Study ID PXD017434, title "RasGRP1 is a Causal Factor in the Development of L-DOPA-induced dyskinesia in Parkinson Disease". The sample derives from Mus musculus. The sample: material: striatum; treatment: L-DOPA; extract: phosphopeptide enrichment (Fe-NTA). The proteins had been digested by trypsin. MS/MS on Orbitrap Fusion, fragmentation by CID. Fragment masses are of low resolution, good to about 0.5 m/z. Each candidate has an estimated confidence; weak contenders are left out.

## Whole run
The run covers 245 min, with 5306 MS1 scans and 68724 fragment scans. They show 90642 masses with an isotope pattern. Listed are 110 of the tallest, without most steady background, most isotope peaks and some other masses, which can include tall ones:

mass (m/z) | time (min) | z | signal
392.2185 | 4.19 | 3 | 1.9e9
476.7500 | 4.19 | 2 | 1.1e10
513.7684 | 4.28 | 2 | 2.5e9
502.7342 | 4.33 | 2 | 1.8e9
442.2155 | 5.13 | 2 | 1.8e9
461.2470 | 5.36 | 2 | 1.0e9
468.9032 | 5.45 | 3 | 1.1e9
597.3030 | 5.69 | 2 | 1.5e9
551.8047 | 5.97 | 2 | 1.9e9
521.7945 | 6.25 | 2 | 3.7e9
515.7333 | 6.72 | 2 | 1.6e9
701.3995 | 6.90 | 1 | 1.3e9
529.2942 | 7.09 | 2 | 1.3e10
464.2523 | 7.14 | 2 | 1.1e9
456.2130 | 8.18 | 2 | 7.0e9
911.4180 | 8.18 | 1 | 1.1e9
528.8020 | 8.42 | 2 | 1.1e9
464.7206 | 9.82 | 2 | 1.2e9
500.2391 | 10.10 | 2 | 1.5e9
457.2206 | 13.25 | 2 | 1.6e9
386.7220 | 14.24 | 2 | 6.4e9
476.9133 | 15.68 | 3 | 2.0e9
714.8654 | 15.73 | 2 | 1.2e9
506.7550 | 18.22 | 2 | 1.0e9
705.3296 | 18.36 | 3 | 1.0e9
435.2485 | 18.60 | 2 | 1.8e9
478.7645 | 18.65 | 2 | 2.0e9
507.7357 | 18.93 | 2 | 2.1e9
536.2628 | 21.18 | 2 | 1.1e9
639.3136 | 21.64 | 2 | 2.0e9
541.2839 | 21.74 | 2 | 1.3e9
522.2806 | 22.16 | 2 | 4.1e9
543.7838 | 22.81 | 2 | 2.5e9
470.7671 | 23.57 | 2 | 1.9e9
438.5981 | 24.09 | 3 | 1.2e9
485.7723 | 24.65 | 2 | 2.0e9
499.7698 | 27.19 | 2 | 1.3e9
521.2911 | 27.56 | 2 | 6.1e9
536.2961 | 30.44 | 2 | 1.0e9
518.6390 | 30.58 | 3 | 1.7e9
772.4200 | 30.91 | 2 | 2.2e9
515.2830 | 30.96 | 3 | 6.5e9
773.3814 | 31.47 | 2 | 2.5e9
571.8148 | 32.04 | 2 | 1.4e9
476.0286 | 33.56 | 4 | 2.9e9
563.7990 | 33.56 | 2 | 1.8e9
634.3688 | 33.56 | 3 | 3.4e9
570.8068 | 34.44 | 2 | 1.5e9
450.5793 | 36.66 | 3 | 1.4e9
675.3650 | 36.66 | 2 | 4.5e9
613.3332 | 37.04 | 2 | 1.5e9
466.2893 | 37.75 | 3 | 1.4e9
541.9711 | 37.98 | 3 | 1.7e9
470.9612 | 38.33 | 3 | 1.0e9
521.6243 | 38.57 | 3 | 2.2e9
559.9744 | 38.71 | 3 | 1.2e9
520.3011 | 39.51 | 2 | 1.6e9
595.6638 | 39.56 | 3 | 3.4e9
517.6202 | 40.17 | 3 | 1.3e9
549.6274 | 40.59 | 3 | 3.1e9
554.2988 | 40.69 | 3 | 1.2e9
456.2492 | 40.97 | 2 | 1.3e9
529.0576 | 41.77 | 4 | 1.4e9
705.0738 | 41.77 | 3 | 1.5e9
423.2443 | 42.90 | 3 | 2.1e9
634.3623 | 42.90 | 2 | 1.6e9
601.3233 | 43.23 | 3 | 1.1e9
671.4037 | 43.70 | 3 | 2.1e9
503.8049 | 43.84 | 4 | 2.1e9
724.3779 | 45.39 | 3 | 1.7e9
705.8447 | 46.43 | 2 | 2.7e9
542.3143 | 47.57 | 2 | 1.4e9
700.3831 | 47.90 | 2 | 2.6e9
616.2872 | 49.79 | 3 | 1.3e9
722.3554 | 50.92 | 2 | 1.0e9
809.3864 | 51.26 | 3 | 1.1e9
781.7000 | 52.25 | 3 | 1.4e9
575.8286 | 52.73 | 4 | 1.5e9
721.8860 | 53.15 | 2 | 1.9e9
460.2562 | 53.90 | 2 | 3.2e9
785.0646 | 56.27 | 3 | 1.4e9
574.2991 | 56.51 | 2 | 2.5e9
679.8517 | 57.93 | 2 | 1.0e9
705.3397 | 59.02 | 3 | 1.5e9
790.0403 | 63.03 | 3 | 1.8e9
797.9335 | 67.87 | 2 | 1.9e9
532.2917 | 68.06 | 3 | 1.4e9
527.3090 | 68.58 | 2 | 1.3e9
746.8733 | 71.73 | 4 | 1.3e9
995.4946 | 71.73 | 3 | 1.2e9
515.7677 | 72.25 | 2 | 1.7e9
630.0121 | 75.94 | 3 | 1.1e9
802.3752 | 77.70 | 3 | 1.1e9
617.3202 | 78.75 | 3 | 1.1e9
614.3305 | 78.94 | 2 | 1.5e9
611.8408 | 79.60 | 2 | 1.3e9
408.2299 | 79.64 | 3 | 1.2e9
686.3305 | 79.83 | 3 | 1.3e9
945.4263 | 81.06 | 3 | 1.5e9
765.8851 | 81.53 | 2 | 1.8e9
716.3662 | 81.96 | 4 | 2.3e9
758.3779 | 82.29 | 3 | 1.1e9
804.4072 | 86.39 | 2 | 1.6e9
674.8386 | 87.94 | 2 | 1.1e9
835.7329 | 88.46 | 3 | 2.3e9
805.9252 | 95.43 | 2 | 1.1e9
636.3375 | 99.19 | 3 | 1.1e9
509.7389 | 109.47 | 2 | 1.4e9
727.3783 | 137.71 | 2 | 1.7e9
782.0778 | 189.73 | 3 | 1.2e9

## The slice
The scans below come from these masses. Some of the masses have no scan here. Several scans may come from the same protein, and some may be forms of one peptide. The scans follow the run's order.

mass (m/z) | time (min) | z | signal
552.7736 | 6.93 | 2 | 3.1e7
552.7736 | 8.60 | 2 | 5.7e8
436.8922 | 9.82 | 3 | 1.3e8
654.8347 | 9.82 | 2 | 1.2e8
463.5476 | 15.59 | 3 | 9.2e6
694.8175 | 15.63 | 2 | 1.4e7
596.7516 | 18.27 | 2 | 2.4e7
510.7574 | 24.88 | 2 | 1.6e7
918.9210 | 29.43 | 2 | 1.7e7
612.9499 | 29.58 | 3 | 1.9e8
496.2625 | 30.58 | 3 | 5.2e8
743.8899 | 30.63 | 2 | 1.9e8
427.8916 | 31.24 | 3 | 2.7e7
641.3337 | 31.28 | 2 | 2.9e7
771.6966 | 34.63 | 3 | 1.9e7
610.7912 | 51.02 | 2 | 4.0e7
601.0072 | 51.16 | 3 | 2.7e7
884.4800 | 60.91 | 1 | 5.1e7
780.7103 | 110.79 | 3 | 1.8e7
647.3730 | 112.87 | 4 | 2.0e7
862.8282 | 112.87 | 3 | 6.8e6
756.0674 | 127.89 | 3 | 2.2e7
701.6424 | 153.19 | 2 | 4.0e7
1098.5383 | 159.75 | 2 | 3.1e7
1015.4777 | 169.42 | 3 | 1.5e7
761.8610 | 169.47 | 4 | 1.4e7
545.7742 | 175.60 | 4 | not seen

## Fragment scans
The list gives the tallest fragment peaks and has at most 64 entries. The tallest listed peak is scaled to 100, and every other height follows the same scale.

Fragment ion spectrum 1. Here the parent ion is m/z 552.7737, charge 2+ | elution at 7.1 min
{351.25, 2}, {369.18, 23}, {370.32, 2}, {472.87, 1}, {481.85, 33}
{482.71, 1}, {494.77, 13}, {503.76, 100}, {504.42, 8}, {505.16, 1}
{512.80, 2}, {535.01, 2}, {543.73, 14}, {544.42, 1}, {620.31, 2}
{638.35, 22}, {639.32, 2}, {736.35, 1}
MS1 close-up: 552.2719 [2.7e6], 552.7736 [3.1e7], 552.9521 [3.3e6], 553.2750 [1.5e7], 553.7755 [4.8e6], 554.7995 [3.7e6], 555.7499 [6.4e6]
Annotation: 369.18 -> y3 | 370.32 -> y3 M+1 | 503.76 -> p-H3PO4(2+) | 543.73 -> p-H2O(2+) | 620.31 -> y5-NH3 | 638.35 -> b4-H3PO4 | 639.32 -> b4-H3PO4 M+1
Call: [TMT6plex]-THTS[Phospho]PPR
Estimated confidence: 0.55
From: Hepatic and glial cell adhesion molecule (Hepacam, Q640R3), if the peptide is right

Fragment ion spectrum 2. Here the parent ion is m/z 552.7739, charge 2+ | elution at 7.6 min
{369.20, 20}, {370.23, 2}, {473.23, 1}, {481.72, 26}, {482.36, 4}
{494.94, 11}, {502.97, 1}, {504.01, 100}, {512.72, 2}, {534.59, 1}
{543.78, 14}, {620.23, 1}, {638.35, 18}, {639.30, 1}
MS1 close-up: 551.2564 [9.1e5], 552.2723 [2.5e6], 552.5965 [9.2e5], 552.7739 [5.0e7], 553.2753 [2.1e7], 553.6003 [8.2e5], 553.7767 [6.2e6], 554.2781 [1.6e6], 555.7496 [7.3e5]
Annotation: 369.20 -> y3 | 370.23 -> y3 M+1 | 504.01 -> p-H3PO4(2+) | 543.78 -> p-H2O(2+) | 638.35 -> b4-H3PO4 | 639.30 -> b4-H3PO4 M+1
Call: [TMT6plex]-THTS[Phospho]PPR
Estimated confidence: 0.55
From: Hepatic and glial cell adhesion molecule (Hepacam, Q640R3), if the peptide is right

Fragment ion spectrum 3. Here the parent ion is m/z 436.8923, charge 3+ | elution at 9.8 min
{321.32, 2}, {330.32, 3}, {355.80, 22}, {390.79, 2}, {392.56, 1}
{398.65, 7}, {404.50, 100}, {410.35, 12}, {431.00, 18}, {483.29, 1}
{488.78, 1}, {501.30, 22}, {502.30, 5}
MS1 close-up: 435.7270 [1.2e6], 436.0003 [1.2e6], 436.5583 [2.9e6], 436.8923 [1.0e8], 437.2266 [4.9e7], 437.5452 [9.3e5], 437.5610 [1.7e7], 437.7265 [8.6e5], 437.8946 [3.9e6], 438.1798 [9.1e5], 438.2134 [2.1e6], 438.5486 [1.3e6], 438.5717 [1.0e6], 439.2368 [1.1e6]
Annotation: 321.32 -> b4(2+) | 355.80 -> b5-H3PO4(2+) | 404.50 -> p-H3PO4(3+) | 431.00 -> p-H2O(3+) | 501.30 -> y5 | 502.30 -> y5 M+1
Call: [TMT6plex]-SPARS[Phospho]PATGR
Estimated confidence: 0.85
From: Hepatic and glial cell adhesion molecule (Hepacam, Q640R3)

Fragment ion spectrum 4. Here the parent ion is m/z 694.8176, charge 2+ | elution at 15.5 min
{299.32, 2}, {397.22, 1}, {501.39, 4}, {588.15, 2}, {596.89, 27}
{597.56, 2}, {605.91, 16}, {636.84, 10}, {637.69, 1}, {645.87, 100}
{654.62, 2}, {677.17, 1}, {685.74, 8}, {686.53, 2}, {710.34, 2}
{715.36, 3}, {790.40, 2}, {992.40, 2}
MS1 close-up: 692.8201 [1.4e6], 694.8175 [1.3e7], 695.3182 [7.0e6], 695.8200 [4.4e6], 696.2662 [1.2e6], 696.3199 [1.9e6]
Annotation: 397.22 -> b1 | 501.39 -> y5 | 645.87 -> p-H3PO4(2+) | 685.74 -> p-H2O(2+) | 790.40 -> b5-H3PO4 | 992.40 -> y9
Call: [TMT6plex]-S[Phospho]PARS[Phospho]PATGR
Estimated confidence: 0.60
From: Hepatic and glial cell adhesion molecule (Hepacam, Q640R3), if the peptide is right

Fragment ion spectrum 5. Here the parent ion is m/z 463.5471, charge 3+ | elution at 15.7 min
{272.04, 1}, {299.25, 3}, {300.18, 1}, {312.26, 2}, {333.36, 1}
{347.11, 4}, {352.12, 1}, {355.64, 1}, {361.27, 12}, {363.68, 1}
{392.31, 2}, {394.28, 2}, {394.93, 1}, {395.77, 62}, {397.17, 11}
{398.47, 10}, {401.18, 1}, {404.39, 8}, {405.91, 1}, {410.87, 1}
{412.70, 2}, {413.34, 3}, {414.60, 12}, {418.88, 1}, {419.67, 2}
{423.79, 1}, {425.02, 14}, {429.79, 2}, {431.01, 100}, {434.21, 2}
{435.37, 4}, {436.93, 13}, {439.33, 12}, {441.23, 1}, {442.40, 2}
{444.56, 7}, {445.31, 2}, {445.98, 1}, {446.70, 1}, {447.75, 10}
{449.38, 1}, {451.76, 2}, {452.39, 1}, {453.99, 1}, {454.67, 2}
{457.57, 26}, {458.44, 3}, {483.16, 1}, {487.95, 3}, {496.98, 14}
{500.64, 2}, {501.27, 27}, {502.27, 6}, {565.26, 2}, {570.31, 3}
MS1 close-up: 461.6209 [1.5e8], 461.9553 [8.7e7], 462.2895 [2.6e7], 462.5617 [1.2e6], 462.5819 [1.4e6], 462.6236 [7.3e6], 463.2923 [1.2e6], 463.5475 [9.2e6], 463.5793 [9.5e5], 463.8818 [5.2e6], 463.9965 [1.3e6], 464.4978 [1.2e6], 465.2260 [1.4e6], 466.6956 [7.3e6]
Annotation: 361.27 -> b4(2+) | 395.77 -> b5-H3PO4(2+) | 397.17 -> b1 | 431.01 -> p-H3PO4(3+) | 439.33 -> y8-H2O(2+) | 457.57 -> p-H2O(3+) | 496.98 -> y9(2+) | 501.27 -> y5 | 502.27 -> y5 M+1 | 565.26 -> b3
Call: [TMT6plex]-S[Phospho]PARS[Phospho]PATGR
Estimated confidence: 0.98
From: Hepatic and glial cell adhesion molecule (Hepacam, Q640R3)

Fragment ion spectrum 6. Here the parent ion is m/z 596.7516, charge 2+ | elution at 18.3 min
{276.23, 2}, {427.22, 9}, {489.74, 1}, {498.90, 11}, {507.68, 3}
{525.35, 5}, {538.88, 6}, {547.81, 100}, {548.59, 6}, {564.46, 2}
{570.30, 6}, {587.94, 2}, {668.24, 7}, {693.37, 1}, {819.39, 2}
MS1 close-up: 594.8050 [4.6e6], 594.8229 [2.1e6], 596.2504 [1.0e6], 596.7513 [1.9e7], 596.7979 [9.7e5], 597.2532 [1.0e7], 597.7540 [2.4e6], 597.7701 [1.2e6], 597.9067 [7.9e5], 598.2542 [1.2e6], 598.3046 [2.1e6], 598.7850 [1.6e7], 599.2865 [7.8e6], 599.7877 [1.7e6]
Annotation: 276.23 -> y2 | 427.22 -> b3-H3PO4 | 525.35 -> b3 | 547.81 -> p-H3PO4(2+) | 570.30 -> y6-H3PO4 | 668.24 -> y6 | 693.37 -> b5 | 819.39 -> b7-H3PO4
Call: [TMT6plex]-GGT[Phospho]PAGS[Phospho]TR
Estimated confidence: 0.85
From: Dihydropyrimidinase-related protein 3 (Dpysl3, Q62188)

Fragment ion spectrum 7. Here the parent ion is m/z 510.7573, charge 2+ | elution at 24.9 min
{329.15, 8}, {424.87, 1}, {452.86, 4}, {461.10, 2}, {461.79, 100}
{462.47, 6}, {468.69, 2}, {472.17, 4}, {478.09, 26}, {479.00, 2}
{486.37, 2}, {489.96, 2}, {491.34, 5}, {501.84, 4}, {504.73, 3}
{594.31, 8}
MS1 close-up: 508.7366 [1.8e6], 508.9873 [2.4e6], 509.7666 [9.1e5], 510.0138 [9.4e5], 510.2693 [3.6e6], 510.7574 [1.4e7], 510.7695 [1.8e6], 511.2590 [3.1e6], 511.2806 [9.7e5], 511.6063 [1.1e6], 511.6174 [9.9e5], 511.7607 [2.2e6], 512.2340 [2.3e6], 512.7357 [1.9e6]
Annotation: nothing assigned
Call: no confident match

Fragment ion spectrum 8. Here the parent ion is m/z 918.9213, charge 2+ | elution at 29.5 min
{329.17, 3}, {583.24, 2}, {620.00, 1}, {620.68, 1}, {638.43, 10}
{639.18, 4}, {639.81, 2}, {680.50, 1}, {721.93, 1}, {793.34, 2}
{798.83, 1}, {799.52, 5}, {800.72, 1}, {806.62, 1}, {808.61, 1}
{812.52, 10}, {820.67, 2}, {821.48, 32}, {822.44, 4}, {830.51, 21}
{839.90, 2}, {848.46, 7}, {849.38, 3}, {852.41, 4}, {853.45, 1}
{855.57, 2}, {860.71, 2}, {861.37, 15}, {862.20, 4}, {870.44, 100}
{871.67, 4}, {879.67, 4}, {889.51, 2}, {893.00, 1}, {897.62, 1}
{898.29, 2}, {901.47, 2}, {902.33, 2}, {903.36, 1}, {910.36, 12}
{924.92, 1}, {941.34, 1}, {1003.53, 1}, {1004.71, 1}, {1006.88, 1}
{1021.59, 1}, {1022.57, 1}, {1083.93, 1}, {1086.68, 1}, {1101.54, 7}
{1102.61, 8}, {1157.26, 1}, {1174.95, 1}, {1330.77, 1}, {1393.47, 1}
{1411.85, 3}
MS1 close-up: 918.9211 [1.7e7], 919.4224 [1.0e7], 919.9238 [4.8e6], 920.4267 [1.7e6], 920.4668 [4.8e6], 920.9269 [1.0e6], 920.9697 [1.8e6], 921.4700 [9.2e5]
Annotation: 329.17 -> y3 | 583.24 -> y5 | 638.43 -> b4-H3PO4 | 889.51 -> y8-H2O | 1003.53 -> y10-H3PO4 | 1101.54 -> y10
Call: [TMT6plex]-THTS[Phospho]PPRAPSS[Phospho]PGR
Estimated confidence: 0.55
Other contenders: [TMT6plex]-THTS[Phospho]PPRAPS[Phospho]SPGR, probability 0.10; [TMT6plex]-T[Phospho]HTSPPRAPSS[Phospho]PGR, probability 0.10; [TMT6plex]-THT[Phospho]SPPRAPSS[Phospho]PGR, probability 0.05
Same sequence; the site is what is uncertain.
From: Hepatic and glial cell adhesion molecule (Hepacam, Q640R3)

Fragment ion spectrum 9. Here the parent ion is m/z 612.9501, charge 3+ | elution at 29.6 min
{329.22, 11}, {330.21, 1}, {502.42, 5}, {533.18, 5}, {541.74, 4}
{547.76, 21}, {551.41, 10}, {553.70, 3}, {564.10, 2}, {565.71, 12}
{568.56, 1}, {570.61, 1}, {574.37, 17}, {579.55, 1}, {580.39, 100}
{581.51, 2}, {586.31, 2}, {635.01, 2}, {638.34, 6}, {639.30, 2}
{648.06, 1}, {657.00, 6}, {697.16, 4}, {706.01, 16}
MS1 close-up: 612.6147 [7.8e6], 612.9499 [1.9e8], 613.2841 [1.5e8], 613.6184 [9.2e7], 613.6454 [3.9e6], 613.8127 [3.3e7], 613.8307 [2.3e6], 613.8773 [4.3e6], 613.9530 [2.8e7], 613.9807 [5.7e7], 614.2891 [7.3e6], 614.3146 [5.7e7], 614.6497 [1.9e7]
Annotation: 329.22 -> y3 | 502.42 -> y10-H3PO4(2+) | 551.41 -> y10(2+) or b3-H2O | 580.39 -> p-H3PO4(3+) | 638.34 -> b4-H3PO4 | 639.30 -> b4-H3PO4 M+1 | 706.01 -> b11-H3PO4(2+)
Call: [TMT6plex]-THTS[Phospho]PPRAPSS[Phospho]PGR
Estimated confidence: 0.65
Other contenders: [TMT6plex]-T[Phospho]HTSPPRAPSS[Phospho]PGR, probability 0.10; [TMT6plex]-THTS[Phospho]PPRAPS[Phospho]SPGR, probability 0.05
Same sequence; the site is what is uncertain.
From: Hepatic and glial cell adhesion molecule (Hepacam, Q640R3), if the peptide is right

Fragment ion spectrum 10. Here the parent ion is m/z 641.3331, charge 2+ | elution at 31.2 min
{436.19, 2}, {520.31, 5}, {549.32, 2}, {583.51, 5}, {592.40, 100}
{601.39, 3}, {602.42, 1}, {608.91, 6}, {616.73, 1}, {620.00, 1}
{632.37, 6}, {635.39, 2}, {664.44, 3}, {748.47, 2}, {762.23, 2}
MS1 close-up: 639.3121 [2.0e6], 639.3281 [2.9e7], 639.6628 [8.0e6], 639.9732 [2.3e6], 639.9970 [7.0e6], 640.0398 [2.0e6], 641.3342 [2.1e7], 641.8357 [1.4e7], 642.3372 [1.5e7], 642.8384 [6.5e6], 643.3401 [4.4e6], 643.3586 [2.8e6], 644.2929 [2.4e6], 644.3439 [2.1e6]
Annotation: 436.19 -> b2-H3PO4 | 520.31 -> y3 | 549.32 -> b3-H3PO4 | 592.40 -> p-H3PO4(2+) | 632.37 -> p-H2O(2+) | 664.44 -> b4-H3PO4
Call: [TMT6plex]-HS[Phospho]LDGSK[TMT6plex]
Estimated confidence: 0.99
From: Capping protein-inhibiting regulator of actin dynamics (Cracd, Q5PR69)

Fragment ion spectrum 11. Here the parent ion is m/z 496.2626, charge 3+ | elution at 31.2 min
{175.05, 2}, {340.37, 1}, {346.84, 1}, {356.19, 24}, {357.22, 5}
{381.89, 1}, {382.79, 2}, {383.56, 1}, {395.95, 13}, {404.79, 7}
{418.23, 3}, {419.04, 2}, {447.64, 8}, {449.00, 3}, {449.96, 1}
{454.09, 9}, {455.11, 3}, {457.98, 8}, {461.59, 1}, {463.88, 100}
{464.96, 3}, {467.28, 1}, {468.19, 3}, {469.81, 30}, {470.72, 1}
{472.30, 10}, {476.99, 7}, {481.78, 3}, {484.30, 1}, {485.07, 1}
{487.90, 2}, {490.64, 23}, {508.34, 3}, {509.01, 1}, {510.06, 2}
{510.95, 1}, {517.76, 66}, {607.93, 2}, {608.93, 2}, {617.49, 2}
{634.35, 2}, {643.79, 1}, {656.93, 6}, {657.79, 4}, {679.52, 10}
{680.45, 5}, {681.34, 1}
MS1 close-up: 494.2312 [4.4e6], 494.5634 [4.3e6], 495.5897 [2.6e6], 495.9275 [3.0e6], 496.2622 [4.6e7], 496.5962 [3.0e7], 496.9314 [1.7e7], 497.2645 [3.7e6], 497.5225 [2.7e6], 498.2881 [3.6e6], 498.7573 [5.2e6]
Annotation: 356.19 -> b2-H3PO4 | 357.22 -> b2-H3PO4 M+1 | 418.23 -> y7(2+) | 454.09 -> b2 | 455.11 -> b2 M+1 | 463.88 -> p-H3PO4(3+) | 468.19 -> y4 | 517.76 -> y9(2+) | 607.93 -> b10-H3PO4(2+) | 656.93 -> b10(2+) | 679.52 -> y6 | 680.45 -> y6 M+1
Call: [TMT6plex]-GS[Phospho]PTRPNPPVR
Estimated confidence: 0.98
From: Dihydropyrimidinase-related protein 3 (Dpysl3, Q62188)

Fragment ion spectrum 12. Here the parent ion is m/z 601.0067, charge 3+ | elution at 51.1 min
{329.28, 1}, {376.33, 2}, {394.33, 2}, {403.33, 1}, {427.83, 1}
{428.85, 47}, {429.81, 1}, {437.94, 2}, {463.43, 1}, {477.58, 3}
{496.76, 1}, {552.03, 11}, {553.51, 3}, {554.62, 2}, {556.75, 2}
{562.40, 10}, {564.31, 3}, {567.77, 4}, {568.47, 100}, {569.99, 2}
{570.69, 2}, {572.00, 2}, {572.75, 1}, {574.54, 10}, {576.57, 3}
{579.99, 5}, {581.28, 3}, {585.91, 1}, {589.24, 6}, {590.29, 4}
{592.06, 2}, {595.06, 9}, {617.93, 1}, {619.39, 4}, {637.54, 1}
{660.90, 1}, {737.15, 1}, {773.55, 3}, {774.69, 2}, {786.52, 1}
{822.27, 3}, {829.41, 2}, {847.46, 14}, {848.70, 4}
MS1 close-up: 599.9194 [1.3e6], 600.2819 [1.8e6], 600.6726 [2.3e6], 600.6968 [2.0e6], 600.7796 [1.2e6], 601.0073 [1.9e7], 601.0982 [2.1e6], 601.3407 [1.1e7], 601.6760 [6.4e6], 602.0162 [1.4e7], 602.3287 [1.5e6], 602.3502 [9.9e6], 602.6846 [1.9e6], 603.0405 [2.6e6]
Annotation: 428.85 -> b4-H3PO4(2+) | 564.31 -> y3 | 568.47 -> p-H3PO4(3+) | 595.06 -> p-H2O(3+) | 619.39 -> b7(2+) | 847.46 -> y6
Call: [TMT6plex]-VTK[TMT6plex]S[Phospho]PGETSK[TMT6plex]
Estimated confidence: 0.99
From: NSFL1 cofactor p47 (Nsfl1c, Q9CZ44)

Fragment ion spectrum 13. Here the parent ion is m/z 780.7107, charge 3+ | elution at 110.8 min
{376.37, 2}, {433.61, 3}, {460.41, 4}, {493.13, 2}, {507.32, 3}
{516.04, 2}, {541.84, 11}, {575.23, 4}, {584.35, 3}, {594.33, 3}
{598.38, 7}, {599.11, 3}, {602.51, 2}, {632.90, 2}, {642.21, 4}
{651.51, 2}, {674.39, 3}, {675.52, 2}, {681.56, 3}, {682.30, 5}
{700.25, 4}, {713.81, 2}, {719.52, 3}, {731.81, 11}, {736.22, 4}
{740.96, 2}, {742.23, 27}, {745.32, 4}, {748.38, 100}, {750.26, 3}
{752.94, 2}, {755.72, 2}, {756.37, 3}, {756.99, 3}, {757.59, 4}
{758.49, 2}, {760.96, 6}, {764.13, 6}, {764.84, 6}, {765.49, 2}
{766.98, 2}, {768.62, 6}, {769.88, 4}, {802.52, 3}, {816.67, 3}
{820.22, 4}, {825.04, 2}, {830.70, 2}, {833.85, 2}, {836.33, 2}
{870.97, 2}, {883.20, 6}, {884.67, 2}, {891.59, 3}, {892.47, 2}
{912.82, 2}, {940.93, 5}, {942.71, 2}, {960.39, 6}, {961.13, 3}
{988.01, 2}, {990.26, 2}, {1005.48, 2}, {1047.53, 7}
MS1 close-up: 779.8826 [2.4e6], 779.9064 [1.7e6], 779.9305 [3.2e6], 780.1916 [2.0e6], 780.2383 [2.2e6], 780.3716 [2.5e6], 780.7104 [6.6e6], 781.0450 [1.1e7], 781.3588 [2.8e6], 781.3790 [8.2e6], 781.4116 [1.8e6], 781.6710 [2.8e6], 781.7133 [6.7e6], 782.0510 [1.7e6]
Annotation: 541.84 -> b8-H3PO4(2+) | 575.23 -> y5 | 594.33 -> b3 | 598.38 -> b9-H3PO4(2+) | 674.39 -> y6 | 675.52 -> y6 M+1 | 748.38 -> p-H3PO4(3+) | 802.52 -> y7 | 960.39 -> y9 | 1047.53 -> y10
Call: [TMT6plex]-NLHQSGFS[Phospho]LSGTQVDEGVR
Estimated confidence: 0.90
Other contenders: [TMT6plex]-NLHQS[Phospho]GFSLSGTQVDEGVR, probability 0.05
Same sequence; the site is what is uncertain.
From: Dihydropyrimidinase-related protein 3 (Dpysl3, Q62188)

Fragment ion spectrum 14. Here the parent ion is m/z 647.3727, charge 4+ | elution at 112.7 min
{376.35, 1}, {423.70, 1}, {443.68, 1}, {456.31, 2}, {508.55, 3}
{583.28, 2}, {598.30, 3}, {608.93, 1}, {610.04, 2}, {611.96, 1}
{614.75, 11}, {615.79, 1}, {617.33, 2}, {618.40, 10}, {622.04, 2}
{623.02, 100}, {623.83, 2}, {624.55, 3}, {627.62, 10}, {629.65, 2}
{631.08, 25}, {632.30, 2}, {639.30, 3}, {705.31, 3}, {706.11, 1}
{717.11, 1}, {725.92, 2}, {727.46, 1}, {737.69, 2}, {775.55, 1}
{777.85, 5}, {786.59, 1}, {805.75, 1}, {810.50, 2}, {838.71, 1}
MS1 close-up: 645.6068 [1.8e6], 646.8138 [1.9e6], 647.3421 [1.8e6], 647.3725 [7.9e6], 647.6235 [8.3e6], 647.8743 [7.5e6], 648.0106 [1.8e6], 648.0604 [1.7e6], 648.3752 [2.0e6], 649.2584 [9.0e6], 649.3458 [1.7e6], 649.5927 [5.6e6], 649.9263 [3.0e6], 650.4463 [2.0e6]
Annotation: 508.55 -> b5(2+) | 623.02 -> p-H3PO4(4+) | 624.55 -> y6(2+)
Call: [TMT6plex]-K[TMT6plex]AVEEPLNAFK[TMT6plex]ES[Phospho]K[TMT6plex]
Estimated confidence: 0.99
From: Leukocyte surface antigen CD47 (Cd47, A0A2R8W6P0)

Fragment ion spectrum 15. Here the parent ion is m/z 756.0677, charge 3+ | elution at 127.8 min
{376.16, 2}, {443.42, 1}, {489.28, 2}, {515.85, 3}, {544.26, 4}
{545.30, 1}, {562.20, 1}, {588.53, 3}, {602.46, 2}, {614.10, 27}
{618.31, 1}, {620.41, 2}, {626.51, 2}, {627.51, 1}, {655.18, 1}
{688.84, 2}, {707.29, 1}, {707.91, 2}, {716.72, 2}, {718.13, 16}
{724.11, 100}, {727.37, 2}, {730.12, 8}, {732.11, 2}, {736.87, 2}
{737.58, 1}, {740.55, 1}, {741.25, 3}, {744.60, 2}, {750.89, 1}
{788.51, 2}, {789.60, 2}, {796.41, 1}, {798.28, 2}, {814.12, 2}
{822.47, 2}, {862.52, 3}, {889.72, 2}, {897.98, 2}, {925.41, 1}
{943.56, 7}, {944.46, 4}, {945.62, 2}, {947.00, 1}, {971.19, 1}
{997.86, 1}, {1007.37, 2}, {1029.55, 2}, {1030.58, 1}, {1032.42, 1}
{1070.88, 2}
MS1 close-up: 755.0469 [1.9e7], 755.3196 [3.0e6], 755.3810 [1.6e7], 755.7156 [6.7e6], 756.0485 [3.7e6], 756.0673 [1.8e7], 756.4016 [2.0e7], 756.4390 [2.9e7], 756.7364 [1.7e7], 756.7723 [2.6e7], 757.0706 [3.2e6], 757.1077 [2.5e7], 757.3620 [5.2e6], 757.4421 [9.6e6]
Annotation: 588.53 -> y3 | 602.46 -> b4-H2O | 620.41 -> b4 | 718.13 -> y10(2+) | 1029.55 -> b8 | 1030.58 -> b8 M+1
Call: [TMT6plex]-SGFVPNVVHS[Phospho]SEEVIK[TMT6plex]
Estimated confidence: 0.60
Other contenders: [TMT6plex]-SGFVPNVVHSS[Phospho]EEVIK[TMT6plex], probability 0.25
Same sequence; the site is what is uncertain.
From: Ras-related protein Rab-39B (Rab39b, Q8BHC1)

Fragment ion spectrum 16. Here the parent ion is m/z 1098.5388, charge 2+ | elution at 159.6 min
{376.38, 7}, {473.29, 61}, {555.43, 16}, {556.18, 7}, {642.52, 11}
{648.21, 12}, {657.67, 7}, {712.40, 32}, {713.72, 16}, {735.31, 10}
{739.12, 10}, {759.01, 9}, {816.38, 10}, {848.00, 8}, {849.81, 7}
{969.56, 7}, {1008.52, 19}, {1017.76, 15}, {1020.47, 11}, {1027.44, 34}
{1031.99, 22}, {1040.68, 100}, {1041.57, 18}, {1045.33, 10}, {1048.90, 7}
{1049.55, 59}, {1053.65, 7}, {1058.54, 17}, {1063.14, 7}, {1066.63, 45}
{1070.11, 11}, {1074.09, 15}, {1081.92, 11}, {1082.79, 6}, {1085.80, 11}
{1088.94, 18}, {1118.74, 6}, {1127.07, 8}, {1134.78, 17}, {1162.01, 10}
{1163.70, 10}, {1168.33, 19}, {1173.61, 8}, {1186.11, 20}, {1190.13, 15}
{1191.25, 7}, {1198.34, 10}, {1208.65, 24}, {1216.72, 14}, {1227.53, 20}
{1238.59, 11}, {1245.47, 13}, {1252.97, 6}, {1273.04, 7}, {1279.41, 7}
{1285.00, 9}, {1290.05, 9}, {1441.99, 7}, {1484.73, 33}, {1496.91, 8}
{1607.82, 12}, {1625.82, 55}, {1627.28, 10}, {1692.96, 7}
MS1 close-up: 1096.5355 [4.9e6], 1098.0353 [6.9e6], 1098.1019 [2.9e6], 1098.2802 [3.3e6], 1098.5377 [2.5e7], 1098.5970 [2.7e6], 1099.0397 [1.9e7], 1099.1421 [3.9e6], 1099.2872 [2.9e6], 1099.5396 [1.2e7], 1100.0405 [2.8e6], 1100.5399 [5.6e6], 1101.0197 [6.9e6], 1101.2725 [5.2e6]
Annotation: 376.38 -> y1 | 473.29 -> y2 | 712.40 -> b4 | 969.56 -> y6 | 1049.55 -> p-H3PO4(2+) | 1227.53 -> b9 | 1484.73 -> y11 | 1625.82 -> b13-H3PO4
Call: [TMT6plex]-GM[Oxidation]YDGPVFDLTTT[Phospho]PK[TMT6plex]
Estimated confidence: 0.70
Other contenders: [TMT6plex]-GM[Oxidation]YDGPVFDLTT[Phospho]TPK[TMT6plex], probability 0.10
Same sequence; the site is what is uncertain.
From: Dihydropyrimidinase-related protein 3 (Dpysl3, Q62188)

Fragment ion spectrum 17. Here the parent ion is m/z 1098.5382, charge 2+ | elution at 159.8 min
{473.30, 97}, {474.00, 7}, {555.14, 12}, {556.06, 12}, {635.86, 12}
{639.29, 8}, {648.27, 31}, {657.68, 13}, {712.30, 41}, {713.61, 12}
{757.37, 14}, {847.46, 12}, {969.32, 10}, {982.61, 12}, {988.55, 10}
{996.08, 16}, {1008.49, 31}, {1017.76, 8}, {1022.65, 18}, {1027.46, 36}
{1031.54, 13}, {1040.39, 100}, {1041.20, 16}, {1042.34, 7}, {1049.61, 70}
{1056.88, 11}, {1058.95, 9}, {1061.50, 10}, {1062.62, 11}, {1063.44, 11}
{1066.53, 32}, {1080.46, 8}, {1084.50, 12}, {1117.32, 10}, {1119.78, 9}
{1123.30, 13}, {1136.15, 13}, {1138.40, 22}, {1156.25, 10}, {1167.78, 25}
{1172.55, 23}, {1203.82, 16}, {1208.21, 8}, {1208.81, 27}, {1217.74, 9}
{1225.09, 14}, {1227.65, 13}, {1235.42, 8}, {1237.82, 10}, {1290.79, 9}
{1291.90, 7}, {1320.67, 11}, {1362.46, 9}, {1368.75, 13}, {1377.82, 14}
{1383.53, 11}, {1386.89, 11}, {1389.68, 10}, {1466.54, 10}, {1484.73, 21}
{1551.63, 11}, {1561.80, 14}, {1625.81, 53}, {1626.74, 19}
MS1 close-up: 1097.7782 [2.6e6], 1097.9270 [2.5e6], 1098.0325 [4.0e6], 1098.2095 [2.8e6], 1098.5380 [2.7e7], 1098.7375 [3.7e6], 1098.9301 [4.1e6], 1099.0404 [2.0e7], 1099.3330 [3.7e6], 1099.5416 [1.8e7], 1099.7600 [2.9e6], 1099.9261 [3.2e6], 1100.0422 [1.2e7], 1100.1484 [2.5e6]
Annotation: 473.30 -> y2 | 712.30 -> b4 | 969.32 -> y6 | 1049.61 -> p-H3PO4(2+) | 1084.50 -> y7 | 1227.65 -> b9 | 1386.89 -> y11-H3PO4 | 1484.73 -> y11 | 1625.81 -> b13-H3PO4 | 1626.74 -> b13-H3PO4 M+1
Call: [TMT6plex]-GM[Oxidation]YDGPVFDLTTT[Phospho]PK[TMT6plex]
Estimated confidence: 0.65
Other contenders: [TMT6plex]-GM[Oxidation]YDGPVFDLT[Phospho]TTPK[TMT6plex], probability 0.10; [TMT6plex]-GM[Oxidation]YDGPVFDLTT[Phospho]TPK[TMT6plex], probability 0.10
Same sequence; the site is what is uncertain.
From: Dihydropyrimidinase-related protein 3 (Dpysl3, Q62188)

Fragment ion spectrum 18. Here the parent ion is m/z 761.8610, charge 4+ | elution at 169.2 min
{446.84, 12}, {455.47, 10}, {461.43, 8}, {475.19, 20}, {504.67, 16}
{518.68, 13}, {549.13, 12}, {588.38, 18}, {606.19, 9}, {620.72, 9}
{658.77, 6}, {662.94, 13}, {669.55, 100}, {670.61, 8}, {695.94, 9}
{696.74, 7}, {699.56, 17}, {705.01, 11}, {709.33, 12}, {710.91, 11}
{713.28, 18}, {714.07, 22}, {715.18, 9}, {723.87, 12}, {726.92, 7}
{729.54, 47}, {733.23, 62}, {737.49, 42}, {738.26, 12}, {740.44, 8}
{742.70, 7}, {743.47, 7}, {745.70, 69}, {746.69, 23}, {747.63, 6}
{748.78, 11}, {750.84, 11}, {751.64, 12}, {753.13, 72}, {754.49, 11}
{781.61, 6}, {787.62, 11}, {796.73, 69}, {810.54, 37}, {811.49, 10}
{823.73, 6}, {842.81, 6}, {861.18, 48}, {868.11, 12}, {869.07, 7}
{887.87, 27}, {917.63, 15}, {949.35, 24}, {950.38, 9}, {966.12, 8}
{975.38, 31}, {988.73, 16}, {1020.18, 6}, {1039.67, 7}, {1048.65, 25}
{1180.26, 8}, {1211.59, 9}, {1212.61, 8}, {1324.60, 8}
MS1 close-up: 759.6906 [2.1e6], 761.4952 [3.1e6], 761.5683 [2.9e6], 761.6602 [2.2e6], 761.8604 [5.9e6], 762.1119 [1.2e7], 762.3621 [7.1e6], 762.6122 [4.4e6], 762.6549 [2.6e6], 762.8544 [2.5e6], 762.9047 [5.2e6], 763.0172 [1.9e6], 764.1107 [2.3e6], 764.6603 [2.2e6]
Annotation: 588.38 -> y6 | 620.72 -> y10(2+) or y11-H3PO4(2+) | 669.55 -> y11(2+) | 710.91 -> y12-H3PO4(2+) | 737.49 -> p-H3PO4(4+) | 753.13 -> b5 | 810.54 -> y13(2+) | 861.18 -> y14(2+) | 917.63 -> y15(2+) | 949.35 -> b7 | 950.38 -> b7 M+1 | 975.38 -> y16(2+) | 1048.65 -> y17(2+) | 1180.26 -> b18-H3PO4(2+) | 1211.59 -> b9 | 1212.61 -> b9 M+1 | 1324.60 -> b10
Call: [TMT6plex]-GMYDGPVFDLTTT[Phospho]PK[TMT6plex]GGT[Phospho]PAGSTR
Estimated confidence: 0.60
Other contenders: [TMT6plex]-GMYDGPVFDLTT[Phospho]TPK[TMT6plex]GGT[Phospho]PAGSTR, probability 0.10; [TMT6plex]-GMYDGPVFDLTTTPK[TMT6plex]GGT[Phospho]PAGS[Phospho]TR, probability 0.05
Same sequence; the site is what is uncertain.
From: Dihydropyrimidinase-related protein 3 (Dpysl3, Q62188), if the peptide is right

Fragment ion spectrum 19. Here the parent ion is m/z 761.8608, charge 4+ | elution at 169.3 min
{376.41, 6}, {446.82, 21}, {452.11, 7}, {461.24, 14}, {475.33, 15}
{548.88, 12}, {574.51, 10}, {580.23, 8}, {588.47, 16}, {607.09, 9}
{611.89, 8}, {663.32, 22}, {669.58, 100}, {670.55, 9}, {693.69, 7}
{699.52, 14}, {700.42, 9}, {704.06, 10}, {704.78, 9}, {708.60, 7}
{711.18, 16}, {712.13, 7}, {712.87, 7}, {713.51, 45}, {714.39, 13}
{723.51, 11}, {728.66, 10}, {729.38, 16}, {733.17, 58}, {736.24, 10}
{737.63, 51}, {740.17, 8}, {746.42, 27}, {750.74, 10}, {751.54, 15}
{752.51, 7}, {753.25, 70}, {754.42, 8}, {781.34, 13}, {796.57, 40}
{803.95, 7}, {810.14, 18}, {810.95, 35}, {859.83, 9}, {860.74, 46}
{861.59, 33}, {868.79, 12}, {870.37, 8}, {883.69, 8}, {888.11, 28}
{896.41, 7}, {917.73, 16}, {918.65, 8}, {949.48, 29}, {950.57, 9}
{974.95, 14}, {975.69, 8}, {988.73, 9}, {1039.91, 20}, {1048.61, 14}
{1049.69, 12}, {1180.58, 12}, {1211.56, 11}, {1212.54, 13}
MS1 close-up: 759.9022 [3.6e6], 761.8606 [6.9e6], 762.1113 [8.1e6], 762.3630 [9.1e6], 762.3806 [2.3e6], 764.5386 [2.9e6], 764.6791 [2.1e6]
Annotation: 574.51 -> y14(3+) | 588.47 -> y6 | 669.58 -> y11(2+) | 699.52 -> y17(3+) | 713.51 -> b11(2+) | 737.63 -> p-H3PO4(4+) | 753.25 -> b5 | 754.42 -> b5 M+1 | 860.74 -> y14(2+) | 917.73 -> y15(2+) | 949.48 -> b7 | 950.57 -> b7 M+1 | 974.95 -> y16(2+) | 1048.61 -> y17(2+) | 1211.56 -> b9
Call: [TMT6plex]-GMYDGPVFDLTTT[Phospho]PK[TMT6plex]GGT[Phospho]PAGSTR
Estimated confidence: 0.45
Other contenders: [TMT6plex]-GMYDGPVFDLTT[Phospho]TPK[TMT6plex]GGT[Phospho]PAGSTR, probability 0.15; [TMT6plex]-GMYDGPVFDLT[Phospho]TTPK[TMT6plex]GGT[Phospho]PAGSTR, probability 0.05; [TMT6plex]-GMYDGPVFDLTT[Phospho]T[Phospho]PK[TMT6plex]GGTPAGSTR, probability 0.05
Same sequence; the site is what is uncertain.
From: Dihydropyrimidinase-related protein 3 (Dpysl3, Q62188), if the peptide is right

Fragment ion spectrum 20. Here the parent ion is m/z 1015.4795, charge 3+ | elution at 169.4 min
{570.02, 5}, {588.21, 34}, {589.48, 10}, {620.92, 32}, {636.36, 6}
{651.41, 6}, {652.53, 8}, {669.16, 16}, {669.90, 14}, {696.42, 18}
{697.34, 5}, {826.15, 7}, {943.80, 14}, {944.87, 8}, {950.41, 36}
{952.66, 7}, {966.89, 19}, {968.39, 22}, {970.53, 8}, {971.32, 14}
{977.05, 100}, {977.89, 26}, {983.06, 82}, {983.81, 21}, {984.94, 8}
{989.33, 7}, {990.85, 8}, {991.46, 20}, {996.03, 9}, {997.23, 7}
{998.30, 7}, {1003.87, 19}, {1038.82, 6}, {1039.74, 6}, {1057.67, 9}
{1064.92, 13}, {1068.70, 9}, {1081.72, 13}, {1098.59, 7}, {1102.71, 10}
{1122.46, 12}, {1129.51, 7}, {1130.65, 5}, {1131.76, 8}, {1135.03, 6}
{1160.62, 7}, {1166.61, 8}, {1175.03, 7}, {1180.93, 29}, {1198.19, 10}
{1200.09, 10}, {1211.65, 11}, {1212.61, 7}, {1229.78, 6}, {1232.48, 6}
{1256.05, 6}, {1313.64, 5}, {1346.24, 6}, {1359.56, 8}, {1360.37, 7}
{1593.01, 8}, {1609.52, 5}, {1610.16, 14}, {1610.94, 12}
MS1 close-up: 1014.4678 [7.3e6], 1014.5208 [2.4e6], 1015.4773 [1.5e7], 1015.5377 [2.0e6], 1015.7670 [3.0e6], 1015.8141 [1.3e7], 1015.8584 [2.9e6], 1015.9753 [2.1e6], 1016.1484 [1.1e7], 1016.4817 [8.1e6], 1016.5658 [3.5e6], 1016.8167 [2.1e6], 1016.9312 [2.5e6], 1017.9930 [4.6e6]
Annotation: 588.21 -> y6 | 696.42 -> b4 | 697.34 -> b4 M+1 | 983.06 -> p-H3PO4(3+) | 1068.70 -> a8 | 1081.72 -> b15(2+) | 1175.03 -> y20(2+) | 1211.65 -> b9 | 1212.61 -> b9 M+1
Call: [TMT6plex]-GMYDGPVFDLTTT[Phospho]PK[TMT6plex]GGT[Phospho]PAGSTR
Estimated confidence: 0.35
Other contenders: [TMT6plex]-GMYDGPVFDLT[Phospho]TTPK[TMT6plex]GGT[Phospho]PAGSTR, probability 0.20; [TMT6plex]-GMYDGPVFDLTT[Phospho]TPK[TMT6plex]GGT[Phospho]PAGSTR, probability 0.15
Same sequence; the site is what is uncertain.
From: Dihydropyrimidinase-related protein 3 (Dpysl3, Q62188), if the peptide is right

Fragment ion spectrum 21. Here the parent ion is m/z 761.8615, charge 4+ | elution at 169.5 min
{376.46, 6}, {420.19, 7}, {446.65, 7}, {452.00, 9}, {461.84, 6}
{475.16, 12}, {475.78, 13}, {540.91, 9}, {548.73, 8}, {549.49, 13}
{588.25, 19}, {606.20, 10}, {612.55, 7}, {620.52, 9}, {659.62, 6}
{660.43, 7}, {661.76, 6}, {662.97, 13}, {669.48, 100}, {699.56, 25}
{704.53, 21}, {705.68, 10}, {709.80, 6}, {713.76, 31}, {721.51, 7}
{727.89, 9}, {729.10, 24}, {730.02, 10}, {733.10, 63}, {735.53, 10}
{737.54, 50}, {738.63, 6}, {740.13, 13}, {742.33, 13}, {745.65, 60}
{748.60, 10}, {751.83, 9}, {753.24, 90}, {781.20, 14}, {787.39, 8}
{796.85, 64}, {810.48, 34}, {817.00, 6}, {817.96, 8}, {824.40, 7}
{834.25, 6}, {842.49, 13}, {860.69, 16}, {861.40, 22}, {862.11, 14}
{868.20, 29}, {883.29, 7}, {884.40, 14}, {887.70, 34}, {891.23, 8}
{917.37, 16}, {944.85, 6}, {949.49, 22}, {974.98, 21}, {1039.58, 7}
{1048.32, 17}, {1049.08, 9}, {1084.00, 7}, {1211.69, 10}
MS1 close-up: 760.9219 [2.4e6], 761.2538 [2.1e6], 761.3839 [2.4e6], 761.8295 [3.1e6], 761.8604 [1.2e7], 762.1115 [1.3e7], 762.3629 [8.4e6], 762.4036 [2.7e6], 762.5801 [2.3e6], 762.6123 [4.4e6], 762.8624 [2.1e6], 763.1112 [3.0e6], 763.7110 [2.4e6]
Annotation: 420.19 -> y4 | 588.25 -> y6 | 669.48 -> y11(2+) | 699.56 -> y17(3+) | 737.54 -> p-H3PO4(4+) | 753.24 -> b5 | 810.48 -> y13(2+) | 883.29 -> y9 | 887.70 -> y23-H3PO4(3+) | 917.37 -> y15(2+) | 949.49 -> b7 | 974.98 -> y16(2+) | 1039.58 -> y17-H2O(2+) | 1048.32 -> y17(2+) | 1211.69 -> b9
Call: [TMT6plex]-GMYDGPVFDLTTT[Phospho]PK[TMT6plex]GGT[Phospho]PAGSTR
Estimated confidence: 0.65
Other contenders: [TMT6plex]-GMYDGPVFDLT[Phospho]TTPK[TMT6plex]GGT[Phospho]PAGSTR, probability 0.20; [TMT6plex]-GMYDGPVFDLTT[Phospho]TPK[TMT6plex]GGT[Phospho]PAGSTR, probability 0.15
Same sequence; the site is what is uncertain.
From: Dihydropyrimidinase-related protein 3 (Dpysl3, Q62188)

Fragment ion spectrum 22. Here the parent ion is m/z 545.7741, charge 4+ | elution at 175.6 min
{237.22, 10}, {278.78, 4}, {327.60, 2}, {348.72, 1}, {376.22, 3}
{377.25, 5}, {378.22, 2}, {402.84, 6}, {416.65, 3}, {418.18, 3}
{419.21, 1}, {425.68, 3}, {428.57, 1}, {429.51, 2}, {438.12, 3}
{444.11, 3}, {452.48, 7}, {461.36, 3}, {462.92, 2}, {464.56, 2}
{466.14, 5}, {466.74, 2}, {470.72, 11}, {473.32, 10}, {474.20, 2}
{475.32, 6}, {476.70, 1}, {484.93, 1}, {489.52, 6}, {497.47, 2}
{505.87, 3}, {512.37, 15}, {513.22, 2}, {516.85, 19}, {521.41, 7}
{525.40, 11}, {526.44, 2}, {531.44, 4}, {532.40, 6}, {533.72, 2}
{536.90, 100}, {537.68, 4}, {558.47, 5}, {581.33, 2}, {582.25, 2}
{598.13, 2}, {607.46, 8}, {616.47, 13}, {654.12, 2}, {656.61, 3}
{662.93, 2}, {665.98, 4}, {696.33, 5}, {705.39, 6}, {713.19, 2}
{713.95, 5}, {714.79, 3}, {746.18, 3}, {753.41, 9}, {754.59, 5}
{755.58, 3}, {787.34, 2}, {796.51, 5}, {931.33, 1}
Annotation: 237.22 -> y2(2+) | 278.78 -> y3-H3PO4(2+) | 376.22 -> y1 | 418.18 -> b2 | 473.32 -> y2 | 474.20 -> y2 M+1 | 475.32 -> b7(2+) | 607.46 -> y8-H2O(2+) | 616.47 -> y8(2+) | 696.33 -> b4 | 753.41 -> b5 | 754.59 -> b5 M+1
Call: [TMT6plex]-GMYDGPVFDLTTT[Phospho]PK[TMT6plex]
Estimated confidence: 0.98
From: Dihydropyrimidinase-related protein 3 (Dpysl3, Q62188)

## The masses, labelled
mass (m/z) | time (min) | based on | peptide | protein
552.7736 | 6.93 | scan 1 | [TMT6plex]-THTS[Phospho]PPR (uncertain) | Hepacam, if the peptide is right
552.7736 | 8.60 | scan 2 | [TMT6plex]-THTS[Phospho]PPR (uncertain) | Hepacam, if the peptide is right
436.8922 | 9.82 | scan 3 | [TMT6plex]-SPARS[Phospho]PATGR | Hepacam
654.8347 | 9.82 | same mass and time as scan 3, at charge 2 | [TMT6plex]-SPARS[Phospho]PATGR | Hepacam
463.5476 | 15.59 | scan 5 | [TMT6plex]-S[Phospho]PARS[Phospho]PATGR | Hepacam
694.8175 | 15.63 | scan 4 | [TMT6plex]-S[Phospho]PARS[Phospho]PATGR (uncertain) | Hepacam, if the peptide is right
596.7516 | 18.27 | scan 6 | [TMT6plex]-GGT[Phospho]PAGS[Phospho]TR | Dpysl3
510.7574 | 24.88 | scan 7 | unassigned | -
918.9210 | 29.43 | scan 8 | [TMT6plex]-THTS[Phospho]PPRAPSS[Phospho]PGR (site uncertain) | Hepacam
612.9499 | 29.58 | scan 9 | [TMT6plex]-THTS[Phospho]PPRAPSS[Phospho]PGR (uncertain) | Hepacam, if the peptide is right
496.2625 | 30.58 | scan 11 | [TMT6plex]-GS[Phospho]PTRPNPPVR | Dpysl3
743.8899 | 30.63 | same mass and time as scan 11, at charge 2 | [TMT6plex]-GS[Phospho]PTRPNPPVR | Dpysl3
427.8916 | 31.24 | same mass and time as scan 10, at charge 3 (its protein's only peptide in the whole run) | [TMT6plex]-HS[Phospho]LDGSK[TMT6plex] | Cracd (rests on one peptide)
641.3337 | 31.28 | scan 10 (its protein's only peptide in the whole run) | [TMT6plex]-HS[Phospho]LDGSK[TMT6plex] | Cracd (rests on one peptide)
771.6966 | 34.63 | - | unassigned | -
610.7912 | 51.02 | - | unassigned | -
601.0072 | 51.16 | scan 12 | [TMT6plex]-VTK[TMT6plex]S[Phospho]PGETSK[TMT6plex] | Nsfl1c
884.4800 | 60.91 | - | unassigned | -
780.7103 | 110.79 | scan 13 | [TMT6plex]-NLHQSGFS[Phospho]LSGTQVDEGVR (site uncertain) | Dpysl3
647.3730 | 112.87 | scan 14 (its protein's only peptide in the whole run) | [TMT6plex]-K[TMT6plex]AVEEPLNAFK[TMT6plex]ES[Phospho]K[TMT6plex] | Cd47 (rests on one peptide)
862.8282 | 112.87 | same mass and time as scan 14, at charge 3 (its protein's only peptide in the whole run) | [TMT6plex]-K[TMT6plex]AVEEPLNAFK[TMT6plex]ES[Phospho]K[TMT6plex] | Cd47 (rests on one peptide)
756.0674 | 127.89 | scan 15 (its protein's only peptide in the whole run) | [TMT6plex]-SGFVPNVVHS[Phospho]SEEVIK[TMT6plex] (site uncertain) | Rab39b (rests on one peptide)
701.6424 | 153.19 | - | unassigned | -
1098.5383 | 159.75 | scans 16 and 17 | [TMT6plex]-GM[Oxidation]YDGPVFDLTTT[Phospho]PK[TMT6plex] (site uncertain) | Dpysl3
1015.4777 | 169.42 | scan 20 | [TMT6plex]-GMYDGPVFDLTTT[Phospho]PK[TMT6plex]GGT[Phospho]PAGSTR (only a guess) | Dpysl3, if the peptide is right
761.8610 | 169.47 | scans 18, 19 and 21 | [TMT6plex]-GMYDGPVFDLTTT[Phospho]PK[TMT6plex]GGT[Phospho]PAGSTR (site uncertain) | Dpysl3
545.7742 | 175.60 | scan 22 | [TMT6plex]-GMYDGPVFDLTTT[Phospho]PK[TMT6plex] | Dpysl3

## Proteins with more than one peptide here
- Scans 3, 5 and 8: 2 peptides of Hepatic and glial cell adhesion molecule (Hepacam, Q640R3). These scans cover residues 366-389 of its 418 residues. Scans 1, 2, 4 and 9 may belong here too.
- Scans 6, 11, 13, 16, 17, 21 and 22: 5 peptides of Dihydropyrimidinase-related protein 3 (Dpysl3, Q62188). These scans cover residues 497-550 of its 570 residues. Scans 18, 19 and 20 may belong here too.